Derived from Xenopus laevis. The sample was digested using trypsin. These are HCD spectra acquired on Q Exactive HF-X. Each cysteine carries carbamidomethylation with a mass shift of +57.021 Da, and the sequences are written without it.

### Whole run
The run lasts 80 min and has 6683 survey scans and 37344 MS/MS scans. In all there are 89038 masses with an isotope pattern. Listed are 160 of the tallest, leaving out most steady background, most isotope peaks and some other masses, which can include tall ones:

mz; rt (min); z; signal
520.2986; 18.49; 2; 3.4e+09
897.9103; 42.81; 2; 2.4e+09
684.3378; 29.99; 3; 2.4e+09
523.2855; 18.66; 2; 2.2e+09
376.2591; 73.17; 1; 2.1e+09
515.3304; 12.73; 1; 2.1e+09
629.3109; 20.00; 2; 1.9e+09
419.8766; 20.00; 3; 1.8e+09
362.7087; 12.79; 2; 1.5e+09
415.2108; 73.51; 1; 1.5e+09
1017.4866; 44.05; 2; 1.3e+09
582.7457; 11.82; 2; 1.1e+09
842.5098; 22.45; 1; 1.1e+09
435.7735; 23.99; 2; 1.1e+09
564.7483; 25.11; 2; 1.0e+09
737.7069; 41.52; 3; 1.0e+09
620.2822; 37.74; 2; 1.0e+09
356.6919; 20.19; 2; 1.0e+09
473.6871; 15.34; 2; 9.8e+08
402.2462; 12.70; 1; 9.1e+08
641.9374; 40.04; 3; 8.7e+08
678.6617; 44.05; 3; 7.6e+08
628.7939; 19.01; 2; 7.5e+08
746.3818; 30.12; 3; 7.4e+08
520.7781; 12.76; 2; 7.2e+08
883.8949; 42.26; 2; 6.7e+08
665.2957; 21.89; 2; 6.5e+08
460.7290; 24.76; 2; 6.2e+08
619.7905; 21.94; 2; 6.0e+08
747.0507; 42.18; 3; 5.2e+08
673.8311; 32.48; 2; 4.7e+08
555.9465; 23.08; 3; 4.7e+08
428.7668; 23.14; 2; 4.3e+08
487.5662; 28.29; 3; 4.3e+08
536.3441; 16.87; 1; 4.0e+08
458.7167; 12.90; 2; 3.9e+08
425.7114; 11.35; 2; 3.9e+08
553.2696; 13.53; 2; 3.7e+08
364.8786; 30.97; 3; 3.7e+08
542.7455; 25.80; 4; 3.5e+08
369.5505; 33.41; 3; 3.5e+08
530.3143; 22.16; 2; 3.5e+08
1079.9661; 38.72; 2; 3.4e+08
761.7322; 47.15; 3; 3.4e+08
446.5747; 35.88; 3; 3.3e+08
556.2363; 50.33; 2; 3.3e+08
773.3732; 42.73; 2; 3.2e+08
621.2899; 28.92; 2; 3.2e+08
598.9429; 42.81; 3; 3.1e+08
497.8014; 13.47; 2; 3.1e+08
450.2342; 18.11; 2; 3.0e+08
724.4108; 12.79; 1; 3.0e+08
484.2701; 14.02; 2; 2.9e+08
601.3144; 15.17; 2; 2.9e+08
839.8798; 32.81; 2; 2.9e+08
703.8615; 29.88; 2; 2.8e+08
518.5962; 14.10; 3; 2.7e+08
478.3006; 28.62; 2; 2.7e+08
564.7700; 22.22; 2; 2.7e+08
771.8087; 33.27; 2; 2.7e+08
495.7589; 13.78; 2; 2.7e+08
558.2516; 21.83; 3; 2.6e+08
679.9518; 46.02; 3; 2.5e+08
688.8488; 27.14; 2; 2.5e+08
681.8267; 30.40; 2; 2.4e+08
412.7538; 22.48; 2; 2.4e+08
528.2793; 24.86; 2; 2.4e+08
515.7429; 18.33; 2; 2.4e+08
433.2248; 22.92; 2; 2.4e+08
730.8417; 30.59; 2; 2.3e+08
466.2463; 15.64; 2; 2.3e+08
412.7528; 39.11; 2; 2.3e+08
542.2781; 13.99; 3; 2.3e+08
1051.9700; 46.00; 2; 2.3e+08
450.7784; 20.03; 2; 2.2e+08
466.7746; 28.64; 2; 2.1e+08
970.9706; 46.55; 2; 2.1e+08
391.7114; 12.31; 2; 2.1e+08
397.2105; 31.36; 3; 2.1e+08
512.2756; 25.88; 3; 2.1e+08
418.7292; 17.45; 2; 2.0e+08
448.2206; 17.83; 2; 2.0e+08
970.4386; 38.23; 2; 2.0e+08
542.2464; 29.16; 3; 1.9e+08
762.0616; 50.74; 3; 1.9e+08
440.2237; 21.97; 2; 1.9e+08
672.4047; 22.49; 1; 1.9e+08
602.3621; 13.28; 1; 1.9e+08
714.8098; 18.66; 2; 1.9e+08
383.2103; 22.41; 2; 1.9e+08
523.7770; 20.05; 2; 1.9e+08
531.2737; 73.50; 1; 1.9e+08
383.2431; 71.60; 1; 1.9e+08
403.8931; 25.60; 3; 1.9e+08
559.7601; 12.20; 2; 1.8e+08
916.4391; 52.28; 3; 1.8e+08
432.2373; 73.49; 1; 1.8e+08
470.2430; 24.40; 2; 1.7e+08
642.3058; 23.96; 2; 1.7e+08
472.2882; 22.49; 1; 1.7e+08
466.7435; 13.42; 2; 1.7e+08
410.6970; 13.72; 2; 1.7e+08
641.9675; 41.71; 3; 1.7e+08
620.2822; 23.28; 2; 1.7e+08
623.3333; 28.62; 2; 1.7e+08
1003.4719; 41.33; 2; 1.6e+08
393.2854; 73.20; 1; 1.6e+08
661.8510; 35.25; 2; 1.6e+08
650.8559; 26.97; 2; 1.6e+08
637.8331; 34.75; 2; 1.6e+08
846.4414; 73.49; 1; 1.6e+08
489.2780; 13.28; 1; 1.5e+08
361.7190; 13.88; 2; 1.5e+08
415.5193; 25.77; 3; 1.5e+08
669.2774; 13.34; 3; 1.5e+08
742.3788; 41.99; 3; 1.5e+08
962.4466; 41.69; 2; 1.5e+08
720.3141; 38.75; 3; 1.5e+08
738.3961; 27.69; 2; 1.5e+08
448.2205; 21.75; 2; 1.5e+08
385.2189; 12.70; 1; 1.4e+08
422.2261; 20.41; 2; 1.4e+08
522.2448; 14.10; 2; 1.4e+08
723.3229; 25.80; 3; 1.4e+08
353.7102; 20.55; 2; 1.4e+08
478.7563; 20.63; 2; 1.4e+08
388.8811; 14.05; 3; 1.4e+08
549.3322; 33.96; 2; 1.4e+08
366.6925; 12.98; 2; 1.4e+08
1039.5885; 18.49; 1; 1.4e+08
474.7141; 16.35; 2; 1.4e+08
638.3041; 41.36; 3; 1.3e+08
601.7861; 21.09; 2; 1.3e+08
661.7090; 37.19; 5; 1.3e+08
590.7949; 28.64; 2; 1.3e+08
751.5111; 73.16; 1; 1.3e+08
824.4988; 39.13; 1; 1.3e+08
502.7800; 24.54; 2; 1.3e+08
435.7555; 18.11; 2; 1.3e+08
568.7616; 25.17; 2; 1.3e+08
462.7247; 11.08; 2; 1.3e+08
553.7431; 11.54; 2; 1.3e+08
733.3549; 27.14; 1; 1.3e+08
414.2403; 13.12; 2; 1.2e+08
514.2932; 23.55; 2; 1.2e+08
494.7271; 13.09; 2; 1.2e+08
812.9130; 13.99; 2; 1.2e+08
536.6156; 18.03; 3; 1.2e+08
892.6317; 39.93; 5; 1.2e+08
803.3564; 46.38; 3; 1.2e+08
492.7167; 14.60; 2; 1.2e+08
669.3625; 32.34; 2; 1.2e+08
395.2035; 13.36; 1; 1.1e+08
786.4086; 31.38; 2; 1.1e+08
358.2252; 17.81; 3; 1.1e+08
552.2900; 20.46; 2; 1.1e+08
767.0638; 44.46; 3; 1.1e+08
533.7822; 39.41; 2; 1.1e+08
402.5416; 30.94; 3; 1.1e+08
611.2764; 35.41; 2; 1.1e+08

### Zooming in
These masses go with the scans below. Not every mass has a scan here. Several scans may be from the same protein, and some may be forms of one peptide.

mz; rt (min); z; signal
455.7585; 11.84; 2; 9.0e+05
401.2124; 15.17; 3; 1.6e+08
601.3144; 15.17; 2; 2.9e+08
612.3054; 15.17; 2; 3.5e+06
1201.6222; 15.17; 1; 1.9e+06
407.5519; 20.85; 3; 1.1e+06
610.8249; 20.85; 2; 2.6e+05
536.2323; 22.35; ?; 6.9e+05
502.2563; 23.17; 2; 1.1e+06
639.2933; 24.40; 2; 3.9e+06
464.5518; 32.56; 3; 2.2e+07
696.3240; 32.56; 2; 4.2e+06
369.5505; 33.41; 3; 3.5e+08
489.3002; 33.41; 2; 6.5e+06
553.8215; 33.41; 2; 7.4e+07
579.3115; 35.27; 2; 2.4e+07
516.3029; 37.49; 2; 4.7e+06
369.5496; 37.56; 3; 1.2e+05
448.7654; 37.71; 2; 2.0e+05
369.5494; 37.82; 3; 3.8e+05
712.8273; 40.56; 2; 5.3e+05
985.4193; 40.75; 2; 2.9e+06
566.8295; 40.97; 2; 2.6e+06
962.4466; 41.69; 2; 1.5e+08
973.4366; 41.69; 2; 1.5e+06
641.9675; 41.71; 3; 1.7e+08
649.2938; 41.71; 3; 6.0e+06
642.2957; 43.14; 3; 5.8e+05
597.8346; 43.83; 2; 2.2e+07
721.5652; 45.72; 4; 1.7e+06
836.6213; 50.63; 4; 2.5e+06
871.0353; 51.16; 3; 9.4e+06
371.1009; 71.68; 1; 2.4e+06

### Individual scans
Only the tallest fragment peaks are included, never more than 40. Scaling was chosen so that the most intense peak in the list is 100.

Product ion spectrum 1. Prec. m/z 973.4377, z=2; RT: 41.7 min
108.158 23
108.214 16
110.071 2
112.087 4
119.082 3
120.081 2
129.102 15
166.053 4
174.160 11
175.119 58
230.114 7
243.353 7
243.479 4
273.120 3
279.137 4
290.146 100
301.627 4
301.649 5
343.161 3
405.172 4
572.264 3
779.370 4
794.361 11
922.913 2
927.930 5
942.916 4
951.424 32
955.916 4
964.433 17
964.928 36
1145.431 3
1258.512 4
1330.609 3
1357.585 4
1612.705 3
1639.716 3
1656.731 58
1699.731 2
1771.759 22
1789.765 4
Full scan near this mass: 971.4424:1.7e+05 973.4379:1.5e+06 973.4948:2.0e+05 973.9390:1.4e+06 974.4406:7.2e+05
Best candidate: unassigned

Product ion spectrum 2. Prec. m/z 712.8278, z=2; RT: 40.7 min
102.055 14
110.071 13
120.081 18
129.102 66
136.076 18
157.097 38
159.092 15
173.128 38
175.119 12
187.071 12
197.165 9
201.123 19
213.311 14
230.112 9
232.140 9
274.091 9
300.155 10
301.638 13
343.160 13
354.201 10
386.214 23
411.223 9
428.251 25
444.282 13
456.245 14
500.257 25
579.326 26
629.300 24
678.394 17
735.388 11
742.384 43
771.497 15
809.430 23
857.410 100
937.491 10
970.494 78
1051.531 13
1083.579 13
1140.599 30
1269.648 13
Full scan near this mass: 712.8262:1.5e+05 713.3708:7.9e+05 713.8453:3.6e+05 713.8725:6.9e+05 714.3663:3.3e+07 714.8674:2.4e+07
Best candidate: TQENVVLSNCNF
Probability correct: 0.30
Annotated peaks: {"120.081": "immonium F", "102.055": "immonium E", "230.112": "b2"}

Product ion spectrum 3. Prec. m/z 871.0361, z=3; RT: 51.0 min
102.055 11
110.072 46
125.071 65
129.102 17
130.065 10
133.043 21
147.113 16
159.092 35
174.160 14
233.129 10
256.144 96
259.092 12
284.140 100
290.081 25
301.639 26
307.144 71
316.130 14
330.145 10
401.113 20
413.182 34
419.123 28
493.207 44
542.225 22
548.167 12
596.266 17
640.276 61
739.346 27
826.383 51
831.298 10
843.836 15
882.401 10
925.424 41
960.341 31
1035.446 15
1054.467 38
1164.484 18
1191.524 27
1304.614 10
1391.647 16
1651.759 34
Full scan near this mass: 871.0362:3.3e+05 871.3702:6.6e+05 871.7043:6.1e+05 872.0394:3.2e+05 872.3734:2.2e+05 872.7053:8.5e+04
Best candidate: PWEECEEPYSLHEWVFGECK
Probability correct: 0.99
Annotated peaks: {"284.140": "b2", "256.144": "a2", "307.144": "y2", "640.276": "y5", "826.383": "y13++", "110.072": "immonium H", "493.207": "y4", "925.424": "y7", "1054.467": "y8", "159.092": "immonium W", "413.182": "b3", "1651.759": "y13", "960.341": "b7", "419.123": "internal EEC", "1191.524": "y9", "739.346": "y6", "290.081": "internal EC", "542.225": "b4", "133.043": "immonium C(cam)", "401.113": "internal EEC-H2O", "1164.484": "y18++", "596.266": "y9++", "129.102": "y1-H2O", "147.113": "y1", "1391.647": "y11", "843.836": "b13++", "1035.446": "y16++", "316.130": "internal WE", "259.092": "internal EE", "548.167": "internal EECE", "102.055": "immonium E", "831.298": "b6", "1304.614": "y10"}

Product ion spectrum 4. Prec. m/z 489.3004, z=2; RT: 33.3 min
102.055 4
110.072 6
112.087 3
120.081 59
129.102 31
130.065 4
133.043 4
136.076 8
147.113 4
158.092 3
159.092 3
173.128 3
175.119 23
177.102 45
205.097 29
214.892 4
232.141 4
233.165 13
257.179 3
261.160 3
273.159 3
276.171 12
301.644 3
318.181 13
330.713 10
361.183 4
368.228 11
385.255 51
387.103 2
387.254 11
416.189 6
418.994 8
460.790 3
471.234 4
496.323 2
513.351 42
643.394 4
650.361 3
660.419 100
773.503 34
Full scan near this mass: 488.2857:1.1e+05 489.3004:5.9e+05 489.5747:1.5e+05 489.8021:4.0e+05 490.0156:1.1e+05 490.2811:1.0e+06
Best candidate: GFIFKPLR
Probability correct: 0.99
Annotated peaks: {"660.419": "y5", "120.081": "immonium F", "385.255": "y3", "177.102": "a2", "513.351": "y4", "773.503": "y6", "205.097": "b2", "175.119": "y1", "233.165": "internal FI-CO", "318.181": "b3", "276.171": "internal FK", "368.228": "y3-NH3", "387.254": "y6++", "330.713": "y5++", "643.394": "y5-NH3", "261.160": "internal FI", "460.790": "y7++", "158.092": "y1-NH3", "112.087": "immonium R-NH3", "257.179": "y4++", "496.323": "y4-NH3"}

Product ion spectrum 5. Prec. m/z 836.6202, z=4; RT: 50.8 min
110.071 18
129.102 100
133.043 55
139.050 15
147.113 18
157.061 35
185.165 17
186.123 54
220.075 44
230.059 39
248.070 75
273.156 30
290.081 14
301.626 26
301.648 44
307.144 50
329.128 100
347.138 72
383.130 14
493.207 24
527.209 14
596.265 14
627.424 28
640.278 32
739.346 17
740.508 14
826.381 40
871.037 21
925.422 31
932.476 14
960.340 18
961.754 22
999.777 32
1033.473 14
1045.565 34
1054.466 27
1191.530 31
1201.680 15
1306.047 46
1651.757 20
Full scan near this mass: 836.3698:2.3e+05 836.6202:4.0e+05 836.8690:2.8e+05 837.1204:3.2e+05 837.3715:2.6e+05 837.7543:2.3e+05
Best candidate: CSVLSGKPWEECEEPYSLHEWVFGECK via the M+1 peak
Probability correct: 0.99
Annotated peaks: {"329.128": "b3-H2O", "129.102": "y1-H2O", "248.070": "b2", "347.138": "b3", "133.043": "a1", "186.123": "internal GK", "307.144": "y2", "1306.047": "y20++", "220.075": "a2", "826.381": "y13++", "230.059": "b2-H2O", "640.278": "y5", "1191.530": "y9", "925.422": "y7", "273.156": "internal SGK", "1054.466": "y8", "493.207": "y4", "961.754": "y23+++", "871.037": "y20+++", "1651.757": "y13", "110.071": "immonium H", "147.113": "y1", "739.346": "y6", "596.265": "y9++", "290.081": "internal EC"}

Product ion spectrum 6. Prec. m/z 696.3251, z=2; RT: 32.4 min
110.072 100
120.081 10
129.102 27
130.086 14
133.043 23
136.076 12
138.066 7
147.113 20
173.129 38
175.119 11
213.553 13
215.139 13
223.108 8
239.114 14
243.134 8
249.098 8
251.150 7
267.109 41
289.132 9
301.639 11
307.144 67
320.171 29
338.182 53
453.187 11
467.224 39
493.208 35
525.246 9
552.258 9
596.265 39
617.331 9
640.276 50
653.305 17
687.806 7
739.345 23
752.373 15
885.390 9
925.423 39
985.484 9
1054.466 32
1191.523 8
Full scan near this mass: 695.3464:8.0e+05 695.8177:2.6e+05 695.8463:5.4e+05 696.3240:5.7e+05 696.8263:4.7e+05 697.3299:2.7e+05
Against scan 3, the neutral mass is about 1219.45 Da lighter. Recurring here: scan 3's y2, y4, y5, y6, y7, y8, y9 and y9++.
Best candidate: SLHEWVFGECK
Probability correct: 0.99
Annotated peaks: {"110.072": "immonium H", "307.144": "y2", "338.182": "b3", "640.276": "y5", "267.109": "internal HE", "925.423": "y7", "467.224": "b4", "596.265": "y9++", "173.129": "a2", "493.208": "y4", "1054.466": "y8", "320.171": "b3-H2O", "129.102": "y1-H2O", "133.043": "immonium C(cam)", "739.345": "y6", "147.113": "y1", "653.305": "b5", "752.373": "b6", "239.114": "internal HE-CO", "130.086": "y1-NH3", "453.187": "internal HEW", "120.081": "immonium F", "289.132": "y2-H2O", "552.258": "internal HEWV", "249.098": "internal HE-H2O", "1191.523": "y9", "251.150": "internal LH", "687.806": "prec-NH3++"}

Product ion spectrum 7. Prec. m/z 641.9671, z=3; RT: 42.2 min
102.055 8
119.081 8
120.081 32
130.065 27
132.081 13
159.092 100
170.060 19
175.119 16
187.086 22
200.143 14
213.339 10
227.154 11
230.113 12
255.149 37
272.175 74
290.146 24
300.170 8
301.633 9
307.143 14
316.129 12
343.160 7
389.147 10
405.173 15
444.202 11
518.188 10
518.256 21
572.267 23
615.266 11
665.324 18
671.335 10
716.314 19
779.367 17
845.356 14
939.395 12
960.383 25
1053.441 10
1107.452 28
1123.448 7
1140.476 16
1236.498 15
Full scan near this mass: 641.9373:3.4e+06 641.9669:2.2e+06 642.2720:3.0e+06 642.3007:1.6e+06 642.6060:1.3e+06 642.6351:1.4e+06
Best candidate: TQENVVLSNCNFLDDR
Probability correct: 0.99
Annotated peaks: {"120.081": "immonium F", "290.146": "y2", "572.267": "b5", "518.256": "y4", "665.324": "y5", "779.367": "y6", "1140.476": "y9", "175.119": "y1", "405.173": "y3", "230.113": "b2", "939.395": "y7", "671.335": "b6", "1053.441": "y8", "102.055": "immonium E", "1123.448": "y9-NH3", "343.160": "internal ENV"}

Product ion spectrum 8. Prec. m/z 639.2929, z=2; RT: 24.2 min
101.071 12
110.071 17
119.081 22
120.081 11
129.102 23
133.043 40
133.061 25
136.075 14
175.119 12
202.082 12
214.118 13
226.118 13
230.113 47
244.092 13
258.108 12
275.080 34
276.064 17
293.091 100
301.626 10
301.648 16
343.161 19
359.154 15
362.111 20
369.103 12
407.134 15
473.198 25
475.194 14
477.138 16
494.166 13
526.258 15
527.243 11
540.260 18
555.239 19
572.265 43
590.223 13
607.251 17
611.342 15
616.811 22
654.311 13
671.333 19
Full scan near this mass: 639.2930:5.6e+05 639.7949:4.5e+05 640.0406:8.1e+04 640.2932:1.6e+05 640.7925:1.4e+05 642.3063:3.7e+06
Relative to scan 7, the neutral mass is about 646.31 Da lighter. The peaks in common include scan 7's b2, b5 and b6. Moved by the same mass: that scan's y6 to 133.061 (y1 here), y7 to 293.091 (y2 here), y8 to 407.134 (y3 here), y9 to 494.166 (y4 here).
Best candidate: TQENVVLSNCN
Probability correct: 0.99
Annotated peaks: {"293.091": "y2", "230.113": "b2", "572.265": "b5", "133.043": "immonium C(cam)", "275.080": "y2-H2O", "133.061": "y1", "473.198": "b4", "362.111": "internal SNC", "555.239": "b5-NH3", "671.333": "b6", "343.161": "internal ENV", "276.064": "y2-NH3", "607.251": "y5", "477.138": "y4-NH3", "359.154": "b3", "407.134": "y3", "475.194": "internal LSNC", "244.092": "internal EN", "214.118": "internal NV", "494.166": "y4", "590.223": "y5-NH3", "654.311": "b6-NH3", "258.108": "internal QE", "202.082": "internal SN", "101.071": "immonium Q"}

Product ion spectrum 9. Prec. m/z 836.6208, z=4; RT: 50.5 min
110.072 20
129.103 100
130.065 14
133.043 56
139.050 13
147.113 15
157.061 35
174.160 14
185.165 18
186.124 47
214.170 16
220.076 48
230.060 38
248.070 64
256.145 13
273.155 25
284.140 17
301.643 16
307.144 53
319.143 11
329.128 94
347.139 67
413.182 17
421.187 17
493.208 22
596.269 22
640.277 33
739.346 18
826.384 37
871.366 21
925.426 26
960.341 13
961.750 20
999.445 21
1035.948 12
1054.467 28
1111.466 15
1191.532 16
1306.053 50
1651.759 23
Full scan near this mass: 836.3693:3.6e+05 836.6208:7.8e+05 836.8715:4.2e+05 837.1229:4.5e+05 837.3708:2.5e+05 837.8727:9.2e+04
Best candidate: CSVLSGKPWEECEEPYSLHEWVFGECK via the M+1 peak
Probability correct: 0.99
Annotated peaks: {"129.103": "y1-H2O", "329.128": "b3-H2O", "347.139": "b3", "248.070": "b2", "133.043": "a1", "307.144": "y2", "1306.053": "y20++", "220.076": "a2", "186.124": "internal GK", "230.060": "b2-H2O", "826.384": "y13++", "640.277": "y5", "1054.467": "y8", "925.426": "y7", "273.155": "internal SGK", "1651.759": "y13", "493.208": "y4", "596.269": "y9++", "999.445": "y24+++", "961.750": "y23+++", "110.072": "immonium H", "739.346": "y6", "413.182": "internal PWE", "284.140": "internal PW", "1191.532": "y9", "147.113": "y1", "256.145": "internal PW-CO", "319.143": "a3"}

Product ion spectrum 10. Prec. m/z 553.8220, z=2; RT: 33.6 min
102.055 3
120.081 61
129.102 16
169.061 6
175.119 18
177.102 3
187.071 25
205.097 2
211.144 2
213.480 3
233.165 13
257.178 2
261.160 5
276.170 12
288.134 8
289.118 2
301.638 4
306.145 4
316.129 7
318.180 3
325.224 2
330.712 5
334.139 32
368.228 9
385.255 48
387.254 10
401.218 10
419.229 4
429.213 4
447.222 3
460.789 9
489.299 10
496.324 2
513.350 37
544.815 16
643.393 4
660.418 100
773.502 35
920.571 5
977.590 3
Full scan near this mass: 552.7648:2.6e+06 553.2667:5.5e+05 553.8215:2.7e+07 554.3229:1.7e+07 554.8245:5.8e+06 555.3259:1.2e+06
Compared with scan 4, this peptide measures about 129.04 Da heavier. The two peak together, so the shorter may have broken off the longer in the ion source. Recurring here: scan 4's y3, y4, y4++, y5, y5++, y6, y6++ and y7++. Moved by the same mass: that scan's b2 to 334.139 (b3 here), b3 to 447.222 (b4 here).
Best candidate: EGFIFKPLR
Probability correct: 0.99
Annotated peaks: {"660.418": "y5", "120.081": "immonium F", "385.255": "y3", "513.350": "y4", "773.502": "y6", "334.139": "b3", "187.071": "b2", "175.119": "y1", "544.815": "prec-H2O++", "233.165": "internal FI-CO", "276.170": "internal FK", "489.299": "y8++", "401.218": "b7-H2O++", "387.254": "y6++", "368.228": "y3-NH3", "460.789": "y7++", "316.129": "b3-H2O", "169.061": "b2-H2O", "330.712": "y5++", "920.571": "y7", "261.160": "internal FI", "429.213": "b4-H2O", "419.229": "a4", "643.393": "y5-NH3", "306.145": "a3", "102.055": "a1", "977.590": "y8", "447.222": "b4", "177.102": "internal GF-CO", "318.180": "internal GFI", "496.324": "y4-NH3", "205.097": "internal GF", "211.144": "internal PL", "257.178": "y4++"}

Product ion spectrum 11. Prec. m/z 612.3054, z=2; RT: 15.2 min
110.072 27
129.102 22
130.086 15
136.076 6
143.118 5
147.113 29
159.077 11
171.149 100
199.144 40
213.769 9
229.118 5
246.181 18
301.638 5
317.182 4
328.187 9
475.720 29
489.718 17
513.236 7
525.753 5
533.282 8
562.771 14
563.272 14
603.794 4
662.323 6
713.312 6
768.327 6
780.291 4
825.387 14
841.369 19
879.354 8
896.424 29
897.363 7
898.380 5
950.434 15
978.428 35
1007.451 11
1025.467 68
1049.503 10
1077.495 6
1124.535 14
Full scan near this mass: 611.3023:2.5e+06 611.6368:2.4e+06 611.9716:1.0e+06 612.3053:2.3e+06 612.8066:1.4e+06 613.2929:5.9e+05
Best candidate: VVEAYEQHVK + a sodium ion in place of a proton (+21.982 Da) (site open)
Probability correct: 0.90
Annotated peaks: {"171.149": "a2", "1025.467": "y8", "199.144": "b2", "978.428": "b8", "896.424": "y7", "147.113": "y1", "110.072": "immonium H", "129.102": "y1-H2O", "841.369": "b7", "246.181": "y2", "489.718": "b8++", "130.086": "y1-NH3", "950.434": "a8", "563.272": "y9++ isotope", "825.387": "y6", "1124.535": "y9", "562.771": "y9++", "1007.451": "y8-H2O", "1049.503": "a9", "328.187": "b3", "513.236": "y8++", "662.323": "y5", "136.076": "immonium Y", "1077.495": "b9", "713.312": "b6", "229.118": "internal VE", "603.794": "prec-NH3++"}

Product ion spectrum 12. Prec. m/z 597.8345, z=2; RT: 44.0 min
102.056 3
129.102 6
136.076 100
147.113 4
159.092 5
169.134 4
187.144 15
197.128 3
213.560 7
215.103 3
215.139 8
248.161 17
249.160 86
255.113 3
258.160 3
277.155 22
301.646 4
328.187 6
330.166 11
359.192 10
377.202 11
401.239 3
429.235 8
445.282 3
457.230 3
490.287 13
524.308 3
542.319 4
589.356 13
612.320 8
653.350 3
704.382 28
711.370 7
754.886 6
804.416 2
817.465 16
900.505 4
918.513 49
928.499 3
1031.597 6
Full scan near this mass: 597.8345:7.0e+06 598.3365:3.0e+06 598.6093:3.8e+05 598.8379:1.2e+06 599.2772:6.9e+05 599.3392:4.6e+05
Best candidate: YLTIDVLETK
Probability correct: 0.99
Annotated peaks: {"136.076": "immonium Y", "249.160": "a2", "918.513": "y8", "704.382": "y6", "277.155": "b2", "248.161": "y2", "817.465": "y7", "187.144": "internal LT-CO", "490.287": "y4", "589.356": "y5", "330.166": "internal TID", "377.202": "y3", "359.192": "y3-H2O", "429.235": "internal TIDV", "215.139": "internal LT", "1031.597": "y9", "129.102": "y1-H2O", "328.187": "internal IDV", "900.505": "y8-H2O", "147.113": "y1", "457.230": "internal DVLE", "215.103": "internal DV", "102.056": "immonium E", "197.128": "internal LT-H2O"}

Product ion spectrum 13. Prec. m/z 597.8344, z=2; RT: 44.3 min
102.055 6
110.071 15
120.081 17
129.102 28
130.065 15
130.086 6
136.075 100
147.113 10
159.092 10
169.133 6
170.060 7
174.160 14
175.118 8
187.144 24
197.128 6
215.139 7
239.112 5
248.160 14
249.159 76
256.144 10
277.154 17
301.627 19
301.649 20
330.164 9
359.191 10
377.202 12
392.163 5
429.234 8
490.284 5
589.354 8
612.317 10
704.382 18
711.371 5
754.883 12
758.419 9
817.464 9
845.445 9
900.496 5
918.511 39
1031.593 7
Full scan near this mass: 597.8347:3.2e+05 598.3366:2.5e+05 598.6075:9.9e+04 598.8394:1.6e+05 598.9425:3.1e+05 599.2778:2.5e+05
The same precursor as scan 12 and at about the same time. The peaks in common include that scan's y2, y3, y4, y5, y6, y7, y8 and y9.
Best candidate: YLTIDVLETK
Probability correct: 0.99
Annotated peaks: {"136.075": "immonium Y", "249.159": "a2", "918.511": "y8", "129.102": "y1-H2O", "187.144": "internal LT-CO", "704.382": "y6", "277.154": "b2", "248.160": "y2", "377.202": "y3", "359.191": "y3-H2O", "147.113": "y1", "817.464": "y7", "330.164": "internal TID", "589.354": "y5", "429.234": "internal TIDV", "1031.593": "y9", "215.139": "internal LT", "130.086": "y1-NH3", "197.128": "internal LT-H2O", "102.055": "immonium E", "900.496": "y8-H2O", "490.284": "y4"}

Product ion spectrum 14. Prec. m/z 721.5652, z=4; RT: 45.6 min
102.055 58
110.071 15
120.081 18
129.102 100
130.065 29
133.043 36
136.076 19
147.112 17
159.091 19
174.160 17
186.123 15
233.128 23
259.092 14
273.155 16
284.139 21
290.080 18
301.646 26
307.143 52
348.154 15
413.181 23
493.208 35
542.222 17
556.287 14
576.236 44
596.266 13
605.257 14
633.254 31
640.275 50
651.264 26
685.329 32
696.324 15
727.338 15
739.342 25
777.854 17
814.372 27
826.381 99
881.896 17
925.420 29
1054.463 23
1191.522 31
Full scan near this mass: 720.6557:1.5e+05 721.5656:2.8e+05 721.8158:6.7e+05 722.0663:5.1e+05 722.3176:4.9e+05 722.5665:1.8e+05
Relative to scan 3, the neutral mass is about 272.15 Da heavier. Shared peaks include scan 3's y4, y5, y6, y7, y8, y9, y9++ and y13++. Shifted by that mass: scan 3's b2 to 556.287 (b5 here), b3 to 685.329 (b6 here), b4 to 814.372 (b7 here).
Best candidate: SGKPWEECEEPYSLHEWVFGECK
Probability correct: 0.99
Annotated peaks: {"129.102": "y1-H2O", "826.381": "y13++", "102.055": "immonium E", "307.143": "y2", "640.275": "y5", "133.043": "immonium C(cam)", "493.208": "y4", "685.329": "b6", "1191.522": "y9", "925.420": "y7", "814.372": "b7", "739.342": "y6", "1054.463": "y8", "413.181": "internal PWE", "284.139": "internal PW", "136.076": "immonium Y", "159.091": "immonium W", "290.080": "internal EC", "120.081": "immonium F", "777.854": "y12++", "542.222": "internal PWEE", "881.896": "y14-H2O++", "147.112": "y1", "273.155": "b3", "186.123": "internal GK", "110.071": "immonium H", "727.338": "internal PYSLHE", "696.324": "y11++", "348.154": "internal PYS", "556.287": "b5", "259.092": "internal EE", "596.266": "y9++"}

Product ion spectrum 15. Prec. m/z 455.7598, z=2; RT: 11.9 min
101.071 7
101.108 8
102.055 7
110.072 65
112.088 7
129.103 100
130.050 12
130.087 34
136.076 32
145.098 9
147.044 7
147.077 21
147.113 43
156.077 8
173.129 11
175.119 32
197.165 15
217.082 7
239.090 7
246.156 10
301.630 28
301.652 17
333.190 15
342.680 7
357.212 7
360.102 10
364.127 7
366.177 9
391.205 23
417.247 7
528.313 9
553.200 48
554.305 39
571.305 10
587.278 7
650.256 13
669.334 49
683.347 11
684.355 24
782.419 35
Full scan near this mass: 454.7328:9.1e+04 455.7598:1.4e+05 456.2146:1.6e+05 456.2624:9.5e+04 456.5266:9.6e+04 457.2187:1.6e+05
Best candidate: KIDHIER
Probability correct: 0.99
Annotated peaks: {"110.072": "immonium H", "669.334": "y5", "554.305": "y4", "782.419": "y6", "175.119": "y1", "366.177": "internal IDH", "101.108": "a1", "112.088": "immonium R-NH3", "102.055": "immonium E", "357.212": "b3", "417.247": "y3"}

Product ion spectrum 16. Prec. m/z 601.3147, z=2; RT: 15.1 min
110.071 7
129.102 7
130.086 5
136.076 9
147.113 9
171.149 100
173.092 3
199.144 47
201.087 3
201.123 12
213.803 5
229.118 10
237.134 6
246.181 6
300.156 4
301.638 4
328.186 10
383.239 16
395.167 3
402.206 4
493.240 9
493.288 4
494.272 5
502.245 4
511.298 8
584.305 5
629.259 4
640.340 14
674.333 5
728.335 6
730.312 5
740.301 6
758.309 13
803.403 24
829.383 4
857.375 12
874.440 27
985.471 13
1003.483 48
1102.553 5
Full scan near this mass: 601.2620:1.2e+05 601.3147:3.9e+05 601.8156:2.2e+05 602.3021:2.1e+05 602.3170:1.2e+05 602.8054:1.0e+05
Against scan 11, the neutral mass is about 21.98 Da lighter. Shared peaks include that scan's b2, b3, y1 and y2. Moved by the same mass, divided by the ion's charge: scan 11's y5 to 640.340, y6 to 803.403, y7 to 874.440, y8 to 1003.483, y8++ to 502.245.
Best candidate: VVEAYEQHVK
Probability correct: 0.99
Annotated peaks: {"171.149": "a2", "1003.483": "y8", "199.144": "b2", "874.440": "y7", "803.403": "y6", "383.239": "y3", "640.340": "y5", "985.471": "y8-H2O", "201.123": "internal VE-CO", "328.186": "b3", "229.118": "internal VE", "493.240": "y8-H2O++", "136.076": "immonium Y", "147.113": "y1", "511.298": "y4", "129.102": "y1-H2O", "110.071": "immonium H", "237.134": "internal HV", "246.181": "y2", "494.272": "y4-NH3", "1102.553": "y9", "130.086": "y1-NH3", "402.206": "y6++", "493.288": "y4-H2O", "300.156": "internal VEA", "502.245": "y8++", "173.092": "internal EA-CO", "201.087": "internal EA", "395.167": "internal EQH"}

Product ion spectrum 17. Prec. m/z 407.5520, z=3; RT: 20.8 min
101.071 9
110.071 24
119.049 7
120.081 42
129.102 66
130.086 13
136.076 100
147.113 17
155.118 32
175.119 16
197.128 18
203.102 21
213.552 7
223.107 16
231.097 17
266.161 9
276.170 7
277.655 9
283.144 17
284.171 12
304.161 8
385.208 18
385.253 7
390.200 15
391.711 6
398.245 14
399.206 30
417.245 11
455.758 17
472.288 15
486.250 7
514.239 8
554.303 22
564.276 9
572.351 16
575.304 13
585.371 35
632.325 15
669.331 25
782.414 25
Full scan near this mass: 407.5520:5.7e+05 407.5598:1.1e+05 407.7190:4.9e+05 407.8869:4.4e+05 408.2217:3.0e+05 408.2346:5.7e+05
Against scan 15, this peptide measures about 310.13 Da heavier. Recurring here: scan 15's y1, y3, y4, y5 and y6.
Best candidate: YFKIDHIER
Probability correct: 0.99
Annotated peaks: {"136.076": "immonium Y", "120.081": "immonium F", "782.414": "y6", "669.331": "y5", "110.071": "immonium H", "554.303": "y4", "283.144": "a2", "455.758": "y7++", "175.119": "y1", "417.245": "y3", "277.655": "y4++", "304.161": "y2", "276.170": "internal FK", "391.711": "y6++"}

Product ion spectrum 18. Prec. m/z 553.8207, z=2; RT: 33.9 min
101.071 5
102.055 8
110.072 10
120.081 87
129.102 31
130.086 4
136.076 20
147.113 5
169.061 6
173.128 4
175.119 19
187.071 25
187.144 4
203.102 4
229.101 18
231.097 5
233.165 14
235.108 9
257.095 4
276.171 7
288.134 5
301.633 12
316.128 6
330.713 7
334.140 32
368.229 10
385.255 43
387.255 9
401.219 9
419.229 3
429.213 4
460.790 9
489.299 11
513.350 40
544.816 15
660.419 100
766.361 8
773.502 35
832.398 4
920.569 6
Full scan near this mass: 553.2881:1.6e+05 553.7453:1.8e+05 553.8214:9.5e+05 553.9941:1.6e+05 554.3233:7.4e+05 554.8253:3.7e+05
Same precursor as scan 10 and at about the same time. Shared peaks include that scan's y4, y5, y5++, y6, y6++, y7, y7++ and y8++.
Best candidate: EGFIFKPLR
Probability correct: 0.99
Annotated peaks: {"660.419": "y5", "120.081": "immonium F", "385.255": "y3", "513.350": "y4", "773.502": "y6", "334.140": "b3", "187.071": "b2", "175.119": "y1", "544.816": "prec-H2O++", "489.299": "y8++", "368.229": "y3-NH3", "387.255": "y6++", "460.790": "y7++", "401.219": "b7-H2O++", "102.055": "a1", "276.171": "internal FK", "330.713": "y5++", "316.128": "b3-H2O", "920.569": "y7", "169.061": "b2-H2O", "429.213": "b4-H2O"}

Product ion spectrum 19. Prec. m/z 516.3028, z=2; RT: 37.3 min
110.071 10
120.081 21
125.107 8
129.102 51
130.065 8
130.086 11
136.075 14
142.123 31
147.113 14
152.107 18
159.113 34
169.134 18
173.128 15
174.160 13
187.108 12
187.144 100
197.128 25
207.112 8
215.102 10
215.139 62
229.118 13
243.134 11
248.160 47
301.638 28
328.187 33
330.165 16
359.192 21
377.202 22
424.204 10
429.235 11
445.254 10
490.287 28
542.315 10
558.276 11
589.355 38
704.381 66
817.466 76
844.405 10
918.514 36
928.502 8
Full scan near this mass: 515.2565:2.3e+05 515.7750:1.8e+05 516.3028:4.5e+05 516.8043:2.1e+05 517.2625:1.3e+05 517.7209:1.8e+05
Relative to scan 13, the neutral mass is about 163.06 Da lighter. Shared peaks include scan 13's y1, y2, y3, y4, y5, y6, y7 and y8.
Best candidate: LTIDVLETK
Probability correct: 0.99
Annotated peaks: {"187.144": "a2", "817.466": "y7", "704.381": "y6", "215.139": "b2", "129.102": "y1-H2O", "248.160": "y2", "589.355": "y5", "918.514": "y8", "328.187": "internal IDV", "490.287": "y4", "197.128": "b2-H2O", "377.202": "y3", "359.192": "y3-H2O", "330.165": "internal TID", "147.113": "y1", "229.118": "internal ID", "187.108": "internal DV-CO", "243.134": "internal LE", "130.086": "y1-NH3", "429.235": "internal TIDV", "215.102": "internal DV", "542.315": "b5"}

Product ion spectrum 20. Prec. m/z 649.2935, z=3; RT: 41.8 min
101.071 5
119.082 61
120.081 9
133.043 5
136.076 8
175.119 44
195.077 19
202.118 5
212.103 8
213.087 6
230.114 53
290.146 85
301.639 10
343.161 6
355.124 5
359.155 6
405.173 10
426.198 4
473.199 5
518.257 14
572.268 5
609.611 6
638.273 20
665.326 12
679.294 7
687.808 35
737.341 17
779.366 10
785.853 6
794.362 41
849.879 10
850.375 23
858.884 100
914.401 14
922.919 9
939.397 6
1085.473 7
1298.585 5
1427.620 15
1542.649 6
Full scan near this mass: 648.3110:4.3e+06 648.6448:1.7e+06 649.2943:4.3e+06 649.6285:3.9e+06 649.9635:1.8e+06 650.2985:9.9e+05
Best candidate: unknown

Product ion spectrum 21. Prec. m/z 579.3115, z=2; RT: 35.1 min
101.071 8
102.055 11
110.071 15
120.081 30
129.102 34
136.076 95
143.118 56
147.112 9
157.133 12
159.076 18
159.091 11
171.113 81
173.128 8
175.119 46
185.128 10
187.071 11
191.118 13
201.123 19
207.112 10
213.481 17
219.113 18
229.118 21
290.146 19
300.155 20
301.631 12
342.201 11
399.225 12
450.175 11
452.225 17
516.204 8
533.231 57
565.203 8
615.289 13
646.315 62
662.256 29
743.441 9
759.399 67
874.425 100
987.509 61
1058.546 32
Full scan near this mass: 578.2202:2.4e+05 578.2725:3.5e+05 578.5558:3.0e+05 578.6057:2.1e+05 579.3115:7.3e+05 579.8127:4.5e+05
Best candidate: VALDLINEDR
Probability correct: 0.99
Annotated peaks: {"874.425": "y7", "171.113": "b2", "759.399": "y6", "646.315": "y5", "987.509": "y8", "533.231": "y4", "143.118": "a2", "175.119": "y1", "1058.546": "y9", "229.118": "internal LD", "300.155": "internal ALD", "201.123": "internal LD-CO", "290.146": "y2", "399.225": "b4", "157.133": "internal AL-CO", "342.201": "internal LDL", "102.055": "immonium E", "185.128": "internal AL", "516.204": "y4-NH3"}

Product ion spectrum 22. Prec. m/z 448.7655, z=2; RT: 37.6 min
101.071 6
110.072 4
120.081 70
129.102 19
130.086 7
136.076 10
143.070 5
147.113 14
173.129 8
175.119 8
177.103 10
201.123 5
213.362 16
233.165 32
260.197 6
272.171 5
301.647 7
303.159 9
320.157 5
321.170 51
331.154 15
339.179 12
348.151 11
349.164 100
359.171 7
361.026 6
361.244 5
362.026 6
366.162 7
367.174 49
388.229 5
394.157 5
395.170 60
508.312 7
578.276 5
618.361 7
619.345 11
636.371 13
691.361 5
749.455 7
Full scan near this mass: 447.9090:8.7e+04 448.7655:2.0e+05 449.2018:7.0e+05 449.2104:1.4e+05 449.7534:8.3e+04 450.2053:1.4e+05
Best candidate: FIQFTIK
Probability correct: 0.98
Annotated peaks: {"120.081": "immonium F", "233.165": "a2", "129.102": "y1-H2O", "147.113": "y1", "636.371": "y5", "619.345": "y5-NH3", "749.455": "y6", "508.312": "y4", "130.086": "y1-NH3", "618.361": "y5-H2O", "101.071": "immonium Q", "260.197": "y2", "361.244": "y3"}

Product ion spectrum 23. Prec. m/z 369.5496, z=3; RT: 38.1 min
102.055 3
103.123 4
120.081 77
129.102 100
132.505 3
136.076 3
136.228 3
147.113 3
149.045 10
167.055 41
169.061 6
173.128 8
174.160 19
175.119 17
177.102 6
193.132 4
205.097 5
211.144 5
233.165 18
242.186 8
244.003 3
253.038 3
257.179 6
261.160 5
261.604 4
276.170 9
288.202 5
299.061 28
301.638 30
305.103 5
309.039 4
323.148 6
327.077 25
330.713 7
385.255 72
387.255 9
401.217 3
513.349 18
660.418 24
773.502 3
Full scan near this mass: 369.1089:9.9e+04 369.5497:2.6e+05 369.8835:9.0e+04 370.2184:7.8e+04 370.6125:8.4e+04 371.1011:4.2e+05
The same neutral mass as scan 18, at another charge, but 4 min later. Shared peaks include scan 18's y1, y3, y4, y5, y5++, y6 and y6++.
Best candidate: EGFIFKPLR
Probability correct: 0.99
Annotated peaks: {"120.081": "immonium F", "385.255": "y3", "660.418": "y5", "233.165": "internal FI-CO", "513.349": "y4", "175.119": "y1", "387.255": "y6++", "276.170": "internal FK", "330.713": "y5++", "257.179": "y4++", "169.061": "b2-H2O", "177.102": "internal GF-CO", "288.202": "y2", "261.160": "internal FI", "205.097": "internal GF", "211.144": "internal PL", "193.132": "y3++", "102.055": "a1", "401.217": "b7-H2O++", "773.502": "y6"}

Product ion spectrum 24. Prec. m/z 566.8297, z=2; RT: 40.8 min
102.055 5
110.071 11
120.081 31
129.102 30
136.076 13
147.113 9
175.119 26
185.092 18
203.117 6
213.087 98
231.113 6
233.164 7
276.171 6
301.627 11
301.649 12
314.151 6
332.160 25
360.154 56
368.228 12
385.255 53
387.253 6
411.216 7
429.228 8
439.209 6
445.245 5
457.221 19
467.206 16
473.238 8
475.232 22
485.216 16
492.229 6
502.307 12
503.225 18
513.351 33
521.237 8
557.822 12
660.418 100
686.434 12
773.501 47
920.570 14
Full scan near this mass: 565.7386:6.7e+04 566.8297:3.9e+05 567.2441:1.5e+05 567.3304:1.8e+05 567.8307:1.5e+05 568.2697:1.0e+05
Compared with scan 10, this peptide measures about 26.02 Da heavier. The peaks in common include that scan's y1, y3, y4, y5, y6, y6++ and y7. Moved by the same mass: that scan's b2 to 213.087, b3 to 360.154, b4 to 473.238.
Best candidate: [Delta:H(2)C(2)]-EGFIFKPLR
Probability correct: 0.85
Annotated peaks: {"660.418": "y5", "213.087": "b2", "360.154": "b3", "385.255": "y3", "773.501": "y6", "513.351": "y4", "120.081": "immonium F", "175.119": "y1", "332.160": "a3", "185.092": "a2", "920.570": "y7", "368.228": "y3-NH3", "557.822": "prec-H2O++", "473.238": "b4", "276.171": "internal FK", "387.253": "y6++", "445.245": "a4", "102.055": "immonium E"}

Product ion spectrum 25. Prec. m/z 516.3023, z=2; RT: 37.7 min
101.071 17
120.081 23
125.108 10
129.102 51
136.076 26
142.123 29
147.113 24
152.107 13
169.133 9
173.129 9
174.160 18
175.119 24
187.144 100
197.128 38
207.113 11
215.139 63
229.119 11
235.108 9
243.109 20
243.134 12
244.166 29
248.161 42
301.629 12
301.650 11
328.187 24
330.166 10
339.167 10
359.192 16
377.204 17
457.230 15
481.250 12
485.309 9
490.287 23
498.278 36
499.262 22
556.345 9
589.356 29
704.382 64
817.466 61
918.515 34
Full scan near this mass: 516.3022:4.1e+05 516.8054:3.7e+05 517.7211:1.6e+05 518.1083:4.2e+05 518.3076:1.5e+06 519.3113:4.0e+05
The same precursor as scan 19 and at about the same time. The peaks in common include that scan's y1, y2, y3, y4, y5, y6, y7 and y8.
Best candidate: LTIDVLETK
Probability correct: 0.99
Annotated peaks: {"187.144": "a2", "704.382": "y6", "215.139": "b2", "817.466": "y7", "129.102": "y1-H2O", "248.161": "y2", "197.128": "b2-H2O", "918.515": "y8", "589.356": "y5", "328.187": "internal IDV", "147.113": "y1", "490.287": "y4", "377.204": "y3", "359.192": "y3-H2O", "457.230": "internal DVLE", "243.134": "internal LE", "229.119": "internal ID", "330.166": "internal TID"}

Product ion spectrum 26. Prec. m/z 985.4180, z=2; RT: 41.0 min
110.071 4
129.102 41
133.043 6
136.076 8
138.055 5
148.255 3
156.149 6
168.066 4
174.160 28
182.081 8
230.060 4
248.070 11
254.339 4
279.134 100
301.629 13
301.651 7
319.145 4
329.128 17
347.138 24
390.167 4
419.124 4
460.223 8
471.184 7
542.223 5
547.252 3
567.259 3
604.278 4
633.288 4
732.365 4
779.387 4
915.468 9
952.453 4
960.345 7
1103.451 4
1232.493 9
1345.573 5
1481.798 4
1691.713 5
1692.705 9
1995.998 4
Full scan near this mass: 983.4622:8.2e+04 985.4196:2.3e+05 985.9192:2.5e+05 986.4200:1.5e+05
Best candidate: CSVLSGKPWEECEEPY
Probability correct: 0.99
Annotated peaks: {"279.134": "y2", "347.138": "b3", "329.128": "b3-H2O", "248.070": "b2", "1692.705": "b14 isotope", "136.076": "immonium Y", "182.081": "y1", "460.223": "b4", "133.043": "a1", "542.223": "internal PWEE", "1691.713": "b14", "230.060": "b2-H2O", "604.278": "b6", "419.124": "internal EEC", "390.167": "y3-H2O", "732.365": "b7", "319.145": "a3", "547.252": "b5"}

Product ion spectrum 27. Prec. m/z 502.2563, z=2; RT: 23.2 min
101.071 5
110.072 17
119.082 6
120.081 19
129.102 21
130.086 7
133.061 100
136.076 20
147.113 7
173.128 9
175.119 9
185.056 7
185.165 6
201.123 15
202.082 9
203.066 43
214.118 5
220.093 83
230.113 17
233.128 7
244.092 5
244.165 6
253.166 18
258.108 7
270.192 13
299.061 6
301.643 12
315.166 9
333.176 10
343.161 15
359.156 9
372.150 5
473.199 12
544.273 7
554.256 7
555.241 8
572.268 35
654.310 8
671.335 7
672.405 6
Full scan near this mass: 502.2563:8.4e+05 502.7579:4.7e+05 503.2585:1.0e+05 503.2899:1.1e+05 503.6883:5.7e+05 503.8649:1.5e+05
Against scan 8, the neutral mass is about 274.07 Da lighter. The peaks in common include scan 8's b2, b3, b4, b5, b6 and y1. Shifted by that mass: scan 8's y4 to 220.093 (y2 here), y5 to 333.176 (y3 here).
Best candidate: TQENVVLSN
Probability correct: 0.99
Annotated peaks: {"133.061": "y1", "220.093": "y2", "203.066": "y2-NH3", "572.268": "b5", "230.113": "b2", "343.161": "internal ENV", "201.123": "internal LS", "473.199": "b4", "333.176": "y3", "173.128": "internal LS-CO", "202.082": "y2-H2O", "315.166": "y3-H2O", "359.156": "b3", "555.241": "b5-NH3", "654.310": "b6-NH3", "554.256": "b5-H2O", "671.335": "b6", "258.108": "internal QE", "544.273": "a5", "244.092": "internal EN", "372.150": "internal QEN", "101.071": "immonium Q", "214.118": "internal NV"}

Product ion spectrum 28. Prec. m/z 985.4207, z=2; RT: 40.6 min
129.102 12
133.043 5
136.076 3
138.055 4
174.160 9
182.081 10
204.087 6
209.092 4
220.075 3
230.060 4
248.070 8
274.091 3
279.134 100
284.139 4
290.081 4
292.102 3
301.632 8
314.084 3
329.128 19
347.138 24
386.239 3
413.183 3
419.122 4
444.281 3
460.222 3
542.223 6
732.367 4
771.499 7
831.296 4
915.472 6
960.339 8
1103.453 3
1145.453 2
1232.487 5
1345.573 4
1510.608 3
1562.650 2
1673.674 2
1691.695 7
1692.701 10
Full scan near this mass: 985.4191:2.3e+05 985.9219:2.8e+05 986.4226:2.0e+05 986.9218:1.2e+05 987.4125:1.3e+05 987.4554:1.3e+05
The same precursor as scan 26 and at about the same time. Recurring here: that scan's b2, b3, b4, b7, b14, y1 and y2.
Best candidate: CSVLSGKPWEECEEPY
Probability correct: 0.90
Annotated peaks: {"279.134": "y2", "347.138": "b3", "329.128": "b3-H2O", "182.081": "y1", "1692.701": "b14 isotope", "248.070": "b2", "1691.695": "b14", "542.223": "internal PWEE", "133.043": "a1", "419.122": "internal EEC", "284.139": "internal PW", "290.081": "internal EC", "732.367": "b7", "230.060": "b2-H2O", "831.296": "internal PWEECE", "413.183": "internal PWE", "1510.608": "y12", "386.239": "internal LSGK", "136.076": "immonium Y", "220.075": "a2", "460.222": "b4", "1673.674": "b14-H2O", "1562.650": "b13"}

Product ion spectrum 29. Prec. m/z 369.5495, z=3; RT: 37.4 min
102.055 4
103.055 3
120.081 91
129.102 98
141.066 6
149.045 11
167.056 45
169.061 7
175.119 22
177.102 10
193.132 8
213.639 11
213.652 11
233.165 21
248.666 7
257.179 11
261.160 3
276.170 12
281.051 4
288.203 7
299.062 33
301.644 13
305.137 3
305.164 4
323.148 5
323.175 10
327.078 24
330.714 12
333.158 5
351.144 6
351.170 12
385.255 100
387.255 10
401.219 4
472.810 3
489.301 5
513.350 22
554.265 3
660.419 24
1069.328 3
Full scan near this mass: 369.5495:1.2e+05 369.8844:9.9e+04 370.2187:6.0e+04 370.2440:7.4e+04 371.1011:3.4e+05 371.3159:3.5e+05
Same neutral mass as scan 18, at another charge, but 3 min later. The peaks in common include scan 18's y1, y3, y4, y5, y5++, y6++ and y8++.
Best candidate: EGFIFKPLR
Probability correct: 0.99
Annotated peaks: {"385.255": "y3", "120.081": "immonium F", "660.419": "y5", "175.119": "y1", "513.350": "y4", "233.165": "internal FI-CO", "276.170": "internal FK", "330.714": "y5++", "257.179": "y4++", "387.255": "y6++", "193.132": "y3++", "288.203": "y2", "169.061": "b2-H2O", "248.666": "y4-NH3++", "489.301": "y8++", "401.219": "b7-H2O++", "102.055": "a1", "261.160": "internal FI"}

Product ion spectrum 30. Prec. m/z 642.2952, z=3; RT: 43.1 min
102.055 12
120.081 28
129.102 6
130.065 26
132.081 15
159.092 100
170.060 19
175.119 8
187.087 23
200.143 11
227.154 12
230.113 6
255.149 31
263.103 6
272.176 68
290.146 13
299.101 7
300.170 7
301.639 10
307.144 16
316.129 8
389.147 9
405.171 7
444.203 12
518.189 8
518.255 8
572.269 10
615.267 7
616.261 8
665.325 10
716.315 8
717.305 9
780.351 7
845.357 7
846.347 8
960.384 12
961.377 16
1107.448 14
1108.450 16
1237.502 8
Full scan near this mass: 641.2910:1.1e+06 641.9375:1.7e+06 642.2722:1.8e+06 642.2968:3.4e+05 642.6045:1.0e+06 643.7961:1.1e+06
Against scan 7, this peptide measures about 0.98 Da heavier. The peaks in common include that scan's b2, b5, y1, y2, y3, y4 and y5. Shifted by that mass: that scan's y6 to 780.351.
Best candidate: TQENVVLSNCN[Deamidated]FLDDR
Probability correct: 0.95
Annotated peaks: {"120.081": "immonium F", "290.146": "y2", "102.055": "immonium E", "572.269": "b5", "665.325": "y5", "518.255": "y4", "175.119": "y1", "405.171": "y3", "780.351": "y6", "230.113": "b2"}

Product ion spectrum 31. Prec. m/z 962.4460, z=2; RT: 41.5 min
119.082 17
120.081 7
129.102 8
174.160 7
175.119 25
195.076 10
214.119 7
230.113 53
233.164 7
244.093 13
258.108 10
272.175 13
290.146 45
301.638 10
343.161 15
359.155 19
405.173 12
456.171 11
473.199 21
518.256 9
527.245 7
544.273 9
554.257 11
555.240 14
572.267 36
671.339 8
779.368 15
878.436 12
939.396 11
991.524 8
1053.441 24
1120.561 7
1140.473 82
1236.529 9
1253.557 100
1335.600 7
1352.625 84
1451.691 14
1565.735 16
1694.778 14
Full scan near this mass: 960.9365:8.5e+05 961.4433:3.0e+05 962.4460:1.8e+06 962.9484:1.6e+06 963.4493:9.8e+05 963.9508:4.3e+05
The same neutral mass as scan 7, in a different charge state. Shared peaks include that scan's y1, y2, y3, y4, y6, y7, y8 and y9.
Best candidate: TQENVVLSNCNFLDDR
Probability correct: 0.99
Annotated peaks: {"1253.557": "y10", "1352.625": "y11", "1140.473": "y9", "230.113": "b2", "290.146": "y2", "572.267": "b5", "175.119": "y1", "1053.441": "y8", "473.199": "b4", "359.155": "b3", "1565.735": "y13", "343.161": "internal ENV", "779.368": "y6", "1451.691": "y12", "555.240": "b5-NH3", "1694.778": "y14", "244.093": "internal EN", "405.173": "y3", "939.396": "y7", "456.171": "b4-NH3", "554.257": "b5-H2O", "258.108": "internal QE", "544.273": "a5", "518.256": "y4", "1236.529": "y10-NH3", "671.339": "b6", "1335.600": "y11-NH3", "120.081": "immonium F", "214.119": "internal NV"}

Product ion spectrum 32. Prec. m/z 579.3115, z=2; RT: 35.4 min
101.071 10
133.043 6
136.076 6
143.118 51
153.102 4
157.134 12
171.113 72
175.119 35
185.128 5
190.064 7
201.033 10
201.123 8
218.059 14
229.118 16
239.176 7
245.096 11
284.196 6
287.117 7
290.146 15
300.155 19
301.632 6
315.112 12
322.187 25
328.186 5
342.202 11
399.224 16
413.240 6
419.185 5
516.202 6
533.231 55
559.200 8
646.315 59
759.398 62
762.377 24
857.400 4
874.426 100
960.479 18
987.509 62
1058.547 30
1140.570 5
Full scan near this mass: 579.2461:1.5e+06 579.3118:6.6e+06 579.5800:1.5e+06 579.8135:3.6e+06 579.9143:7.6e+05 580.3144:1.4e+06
Same precursor as scan 21 and at about the same time. Shared peaks include that scan's y1, y2, y4, y5, y6, y7, y8 and y9.
Best candidate: VALDLINEDR
Probability correct: 0.99
Annotated peaks: {"874.426": "y7", "171.113": "b2", "759.398": "y6", "987.509": "y8", "646.315": "y5", "533.231": "y4", "143.118": "a2", "175.119": "y1", "1058.547": "y9", "300.155": "internal ALD", "229.118": "internal LD", "399.224": "b4", "290.146": "y2", "157.134": "internal AL-CO", "342.202": "internal LDL", "201.123": "internal LD-CO", "516.202": "y4-NH3", "413.240": "internal ALDL", "284.196": "b3", "419.185": "y3", "185.128": "internal AL", "857.400": "y7-NH3", "153.102": "b2-H2O"}

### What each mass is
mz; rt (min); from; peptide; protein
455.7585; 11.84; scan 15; KIDHIER; Cystatin domain-containing protein (A0A974HHY9)
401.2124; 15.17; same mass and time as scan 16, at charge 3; VVEAYEQHVK; Cystatin domain-containing protein (A0A974HHY9)
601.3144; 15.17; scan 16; VVEAYEQHVK; Cystatin domain-containing protein (A0A974HHY9)
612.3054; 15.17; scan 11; VVEAYEQHVK with a sodium ion in place of a proton (+21.982 Da); the site is not settled; Cystatin domain-containing protein (A0A974HHY9)
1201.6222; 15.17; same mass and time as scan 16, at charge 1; VVEAYEQHVK; Cystatin domain-containing protein (A0A974HHY9)
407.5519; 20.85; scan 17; YFKIDHIER; Cystatin domain-containing protein (A0A974HHY9)
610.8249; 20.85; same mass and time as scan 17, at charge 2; YFKIDHIER; Cystatin domain-containing protein (A0A974HHY9)
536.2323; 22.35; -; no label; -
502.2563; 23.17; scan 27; TQENVVLSN; Cystatin domain-containing protein (A0A974HHY9)
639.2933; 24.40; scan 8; TQENVVLSNCN; Cystatin domain-containing protein (A0A974HHY9)
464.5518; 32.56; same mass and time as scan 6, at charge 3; SLHEWVFGECK; Cystatin domain-containing protein (A0A974HHY9)
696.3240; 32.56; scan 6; SLHEWVFGECK; Cystatin domain-containing protein (A0A974HHY9)
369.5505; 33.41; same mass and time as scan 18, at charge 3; EGFIFKPLR; Cystatin domain-containing protein (A0A974HHY9)
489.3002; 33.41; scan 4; GFIFKPLR; Cystatin domain-containing protein (A0A974HHY9)
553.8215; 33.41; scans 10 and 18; EGFIFKPLR; Cystatin domain-containing protein (A0A974HHY9)
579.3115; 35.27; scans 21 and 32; VALDLINEDR; Cystatin domain-containing protein (A0A974HHY9)
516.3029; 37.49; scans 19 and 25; LTIDVLETK; Cystatin domain-containing protein (A0A974HHY9)
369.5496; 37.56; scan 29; EGFIFKPLR; Cystatin domain-containing protein (A0A974HHY9)
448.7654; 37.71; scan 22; FIQFTIK; Cystatin domain-containing protein (A0A974HHY9)
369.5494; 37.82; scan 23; EGFIFKPLR; Cystatin domain-containing protein (A0A974HHY9)
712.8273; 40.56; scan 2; TQENVVLSNCNF (only a guess); Cystatin domain-containing protein (A0A974HHY9), if the peptide is right
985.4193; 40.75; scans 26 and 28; CSVLSGKPWEECEEPY; Cystatin domain-containing protein (A0A974HHY9)
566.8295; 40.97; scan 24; [Delta:H(2)C(2)]-EGFIFKPLR; Cystatin domain-containing protein (A0A974HHY9)
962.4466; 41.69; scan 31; TQENVVLSNCNFLDDR; Cystatin domain-containing protein (A0A974HHY9)
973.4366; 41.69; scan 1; no label; -
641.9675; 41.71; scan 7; TQENVVLSNCNFLDDR; Cystatin domain-containing protein (A0A974HHY9)
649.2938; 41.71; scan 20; no label; -
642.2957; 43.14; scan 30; TQENVVLSNCN[Deamidated]FLDDR; Cystatin domain-containing protein (A0A974HHY9)
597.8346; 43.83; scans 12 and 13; YLTIDVLETK; Cystatin domain-containing protein (A0A974HHY9)
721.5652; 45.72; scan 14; SGKPWEECEEPYSLHEWVFGECK; Cystatin domain-containing protein (A0A974HHY9)
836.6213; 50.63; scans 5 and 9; CSVLSGKPWEECEEPYSLHEWVFGECK via the M+1 peak; Cystatin domain-containing protein (A0A974HHY9)
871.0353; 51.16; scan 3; PWEECEEPYSLHEWVFGECK; Cystatin domain-containing protein (A0A974HHY9)
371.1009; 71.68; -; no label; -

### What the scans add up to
- Scans 3, 4, 5, 6, 7, 8, 9, 10, 11, 12, 13, 14, 15, 16, 17, 18, 19, 21, 22, 23, 24, 25, 26, 27, 28, 29, 30, 31 and 32: 17 peptides of Cystatin domain-containing protein (XELAEV_18029648mg, A0A974HHY9). These scans cover residues 50-59, 61-79, 90-126, 193-201, 213-219 and 226-241 of its 472 residues. Scan 2 may belong here too.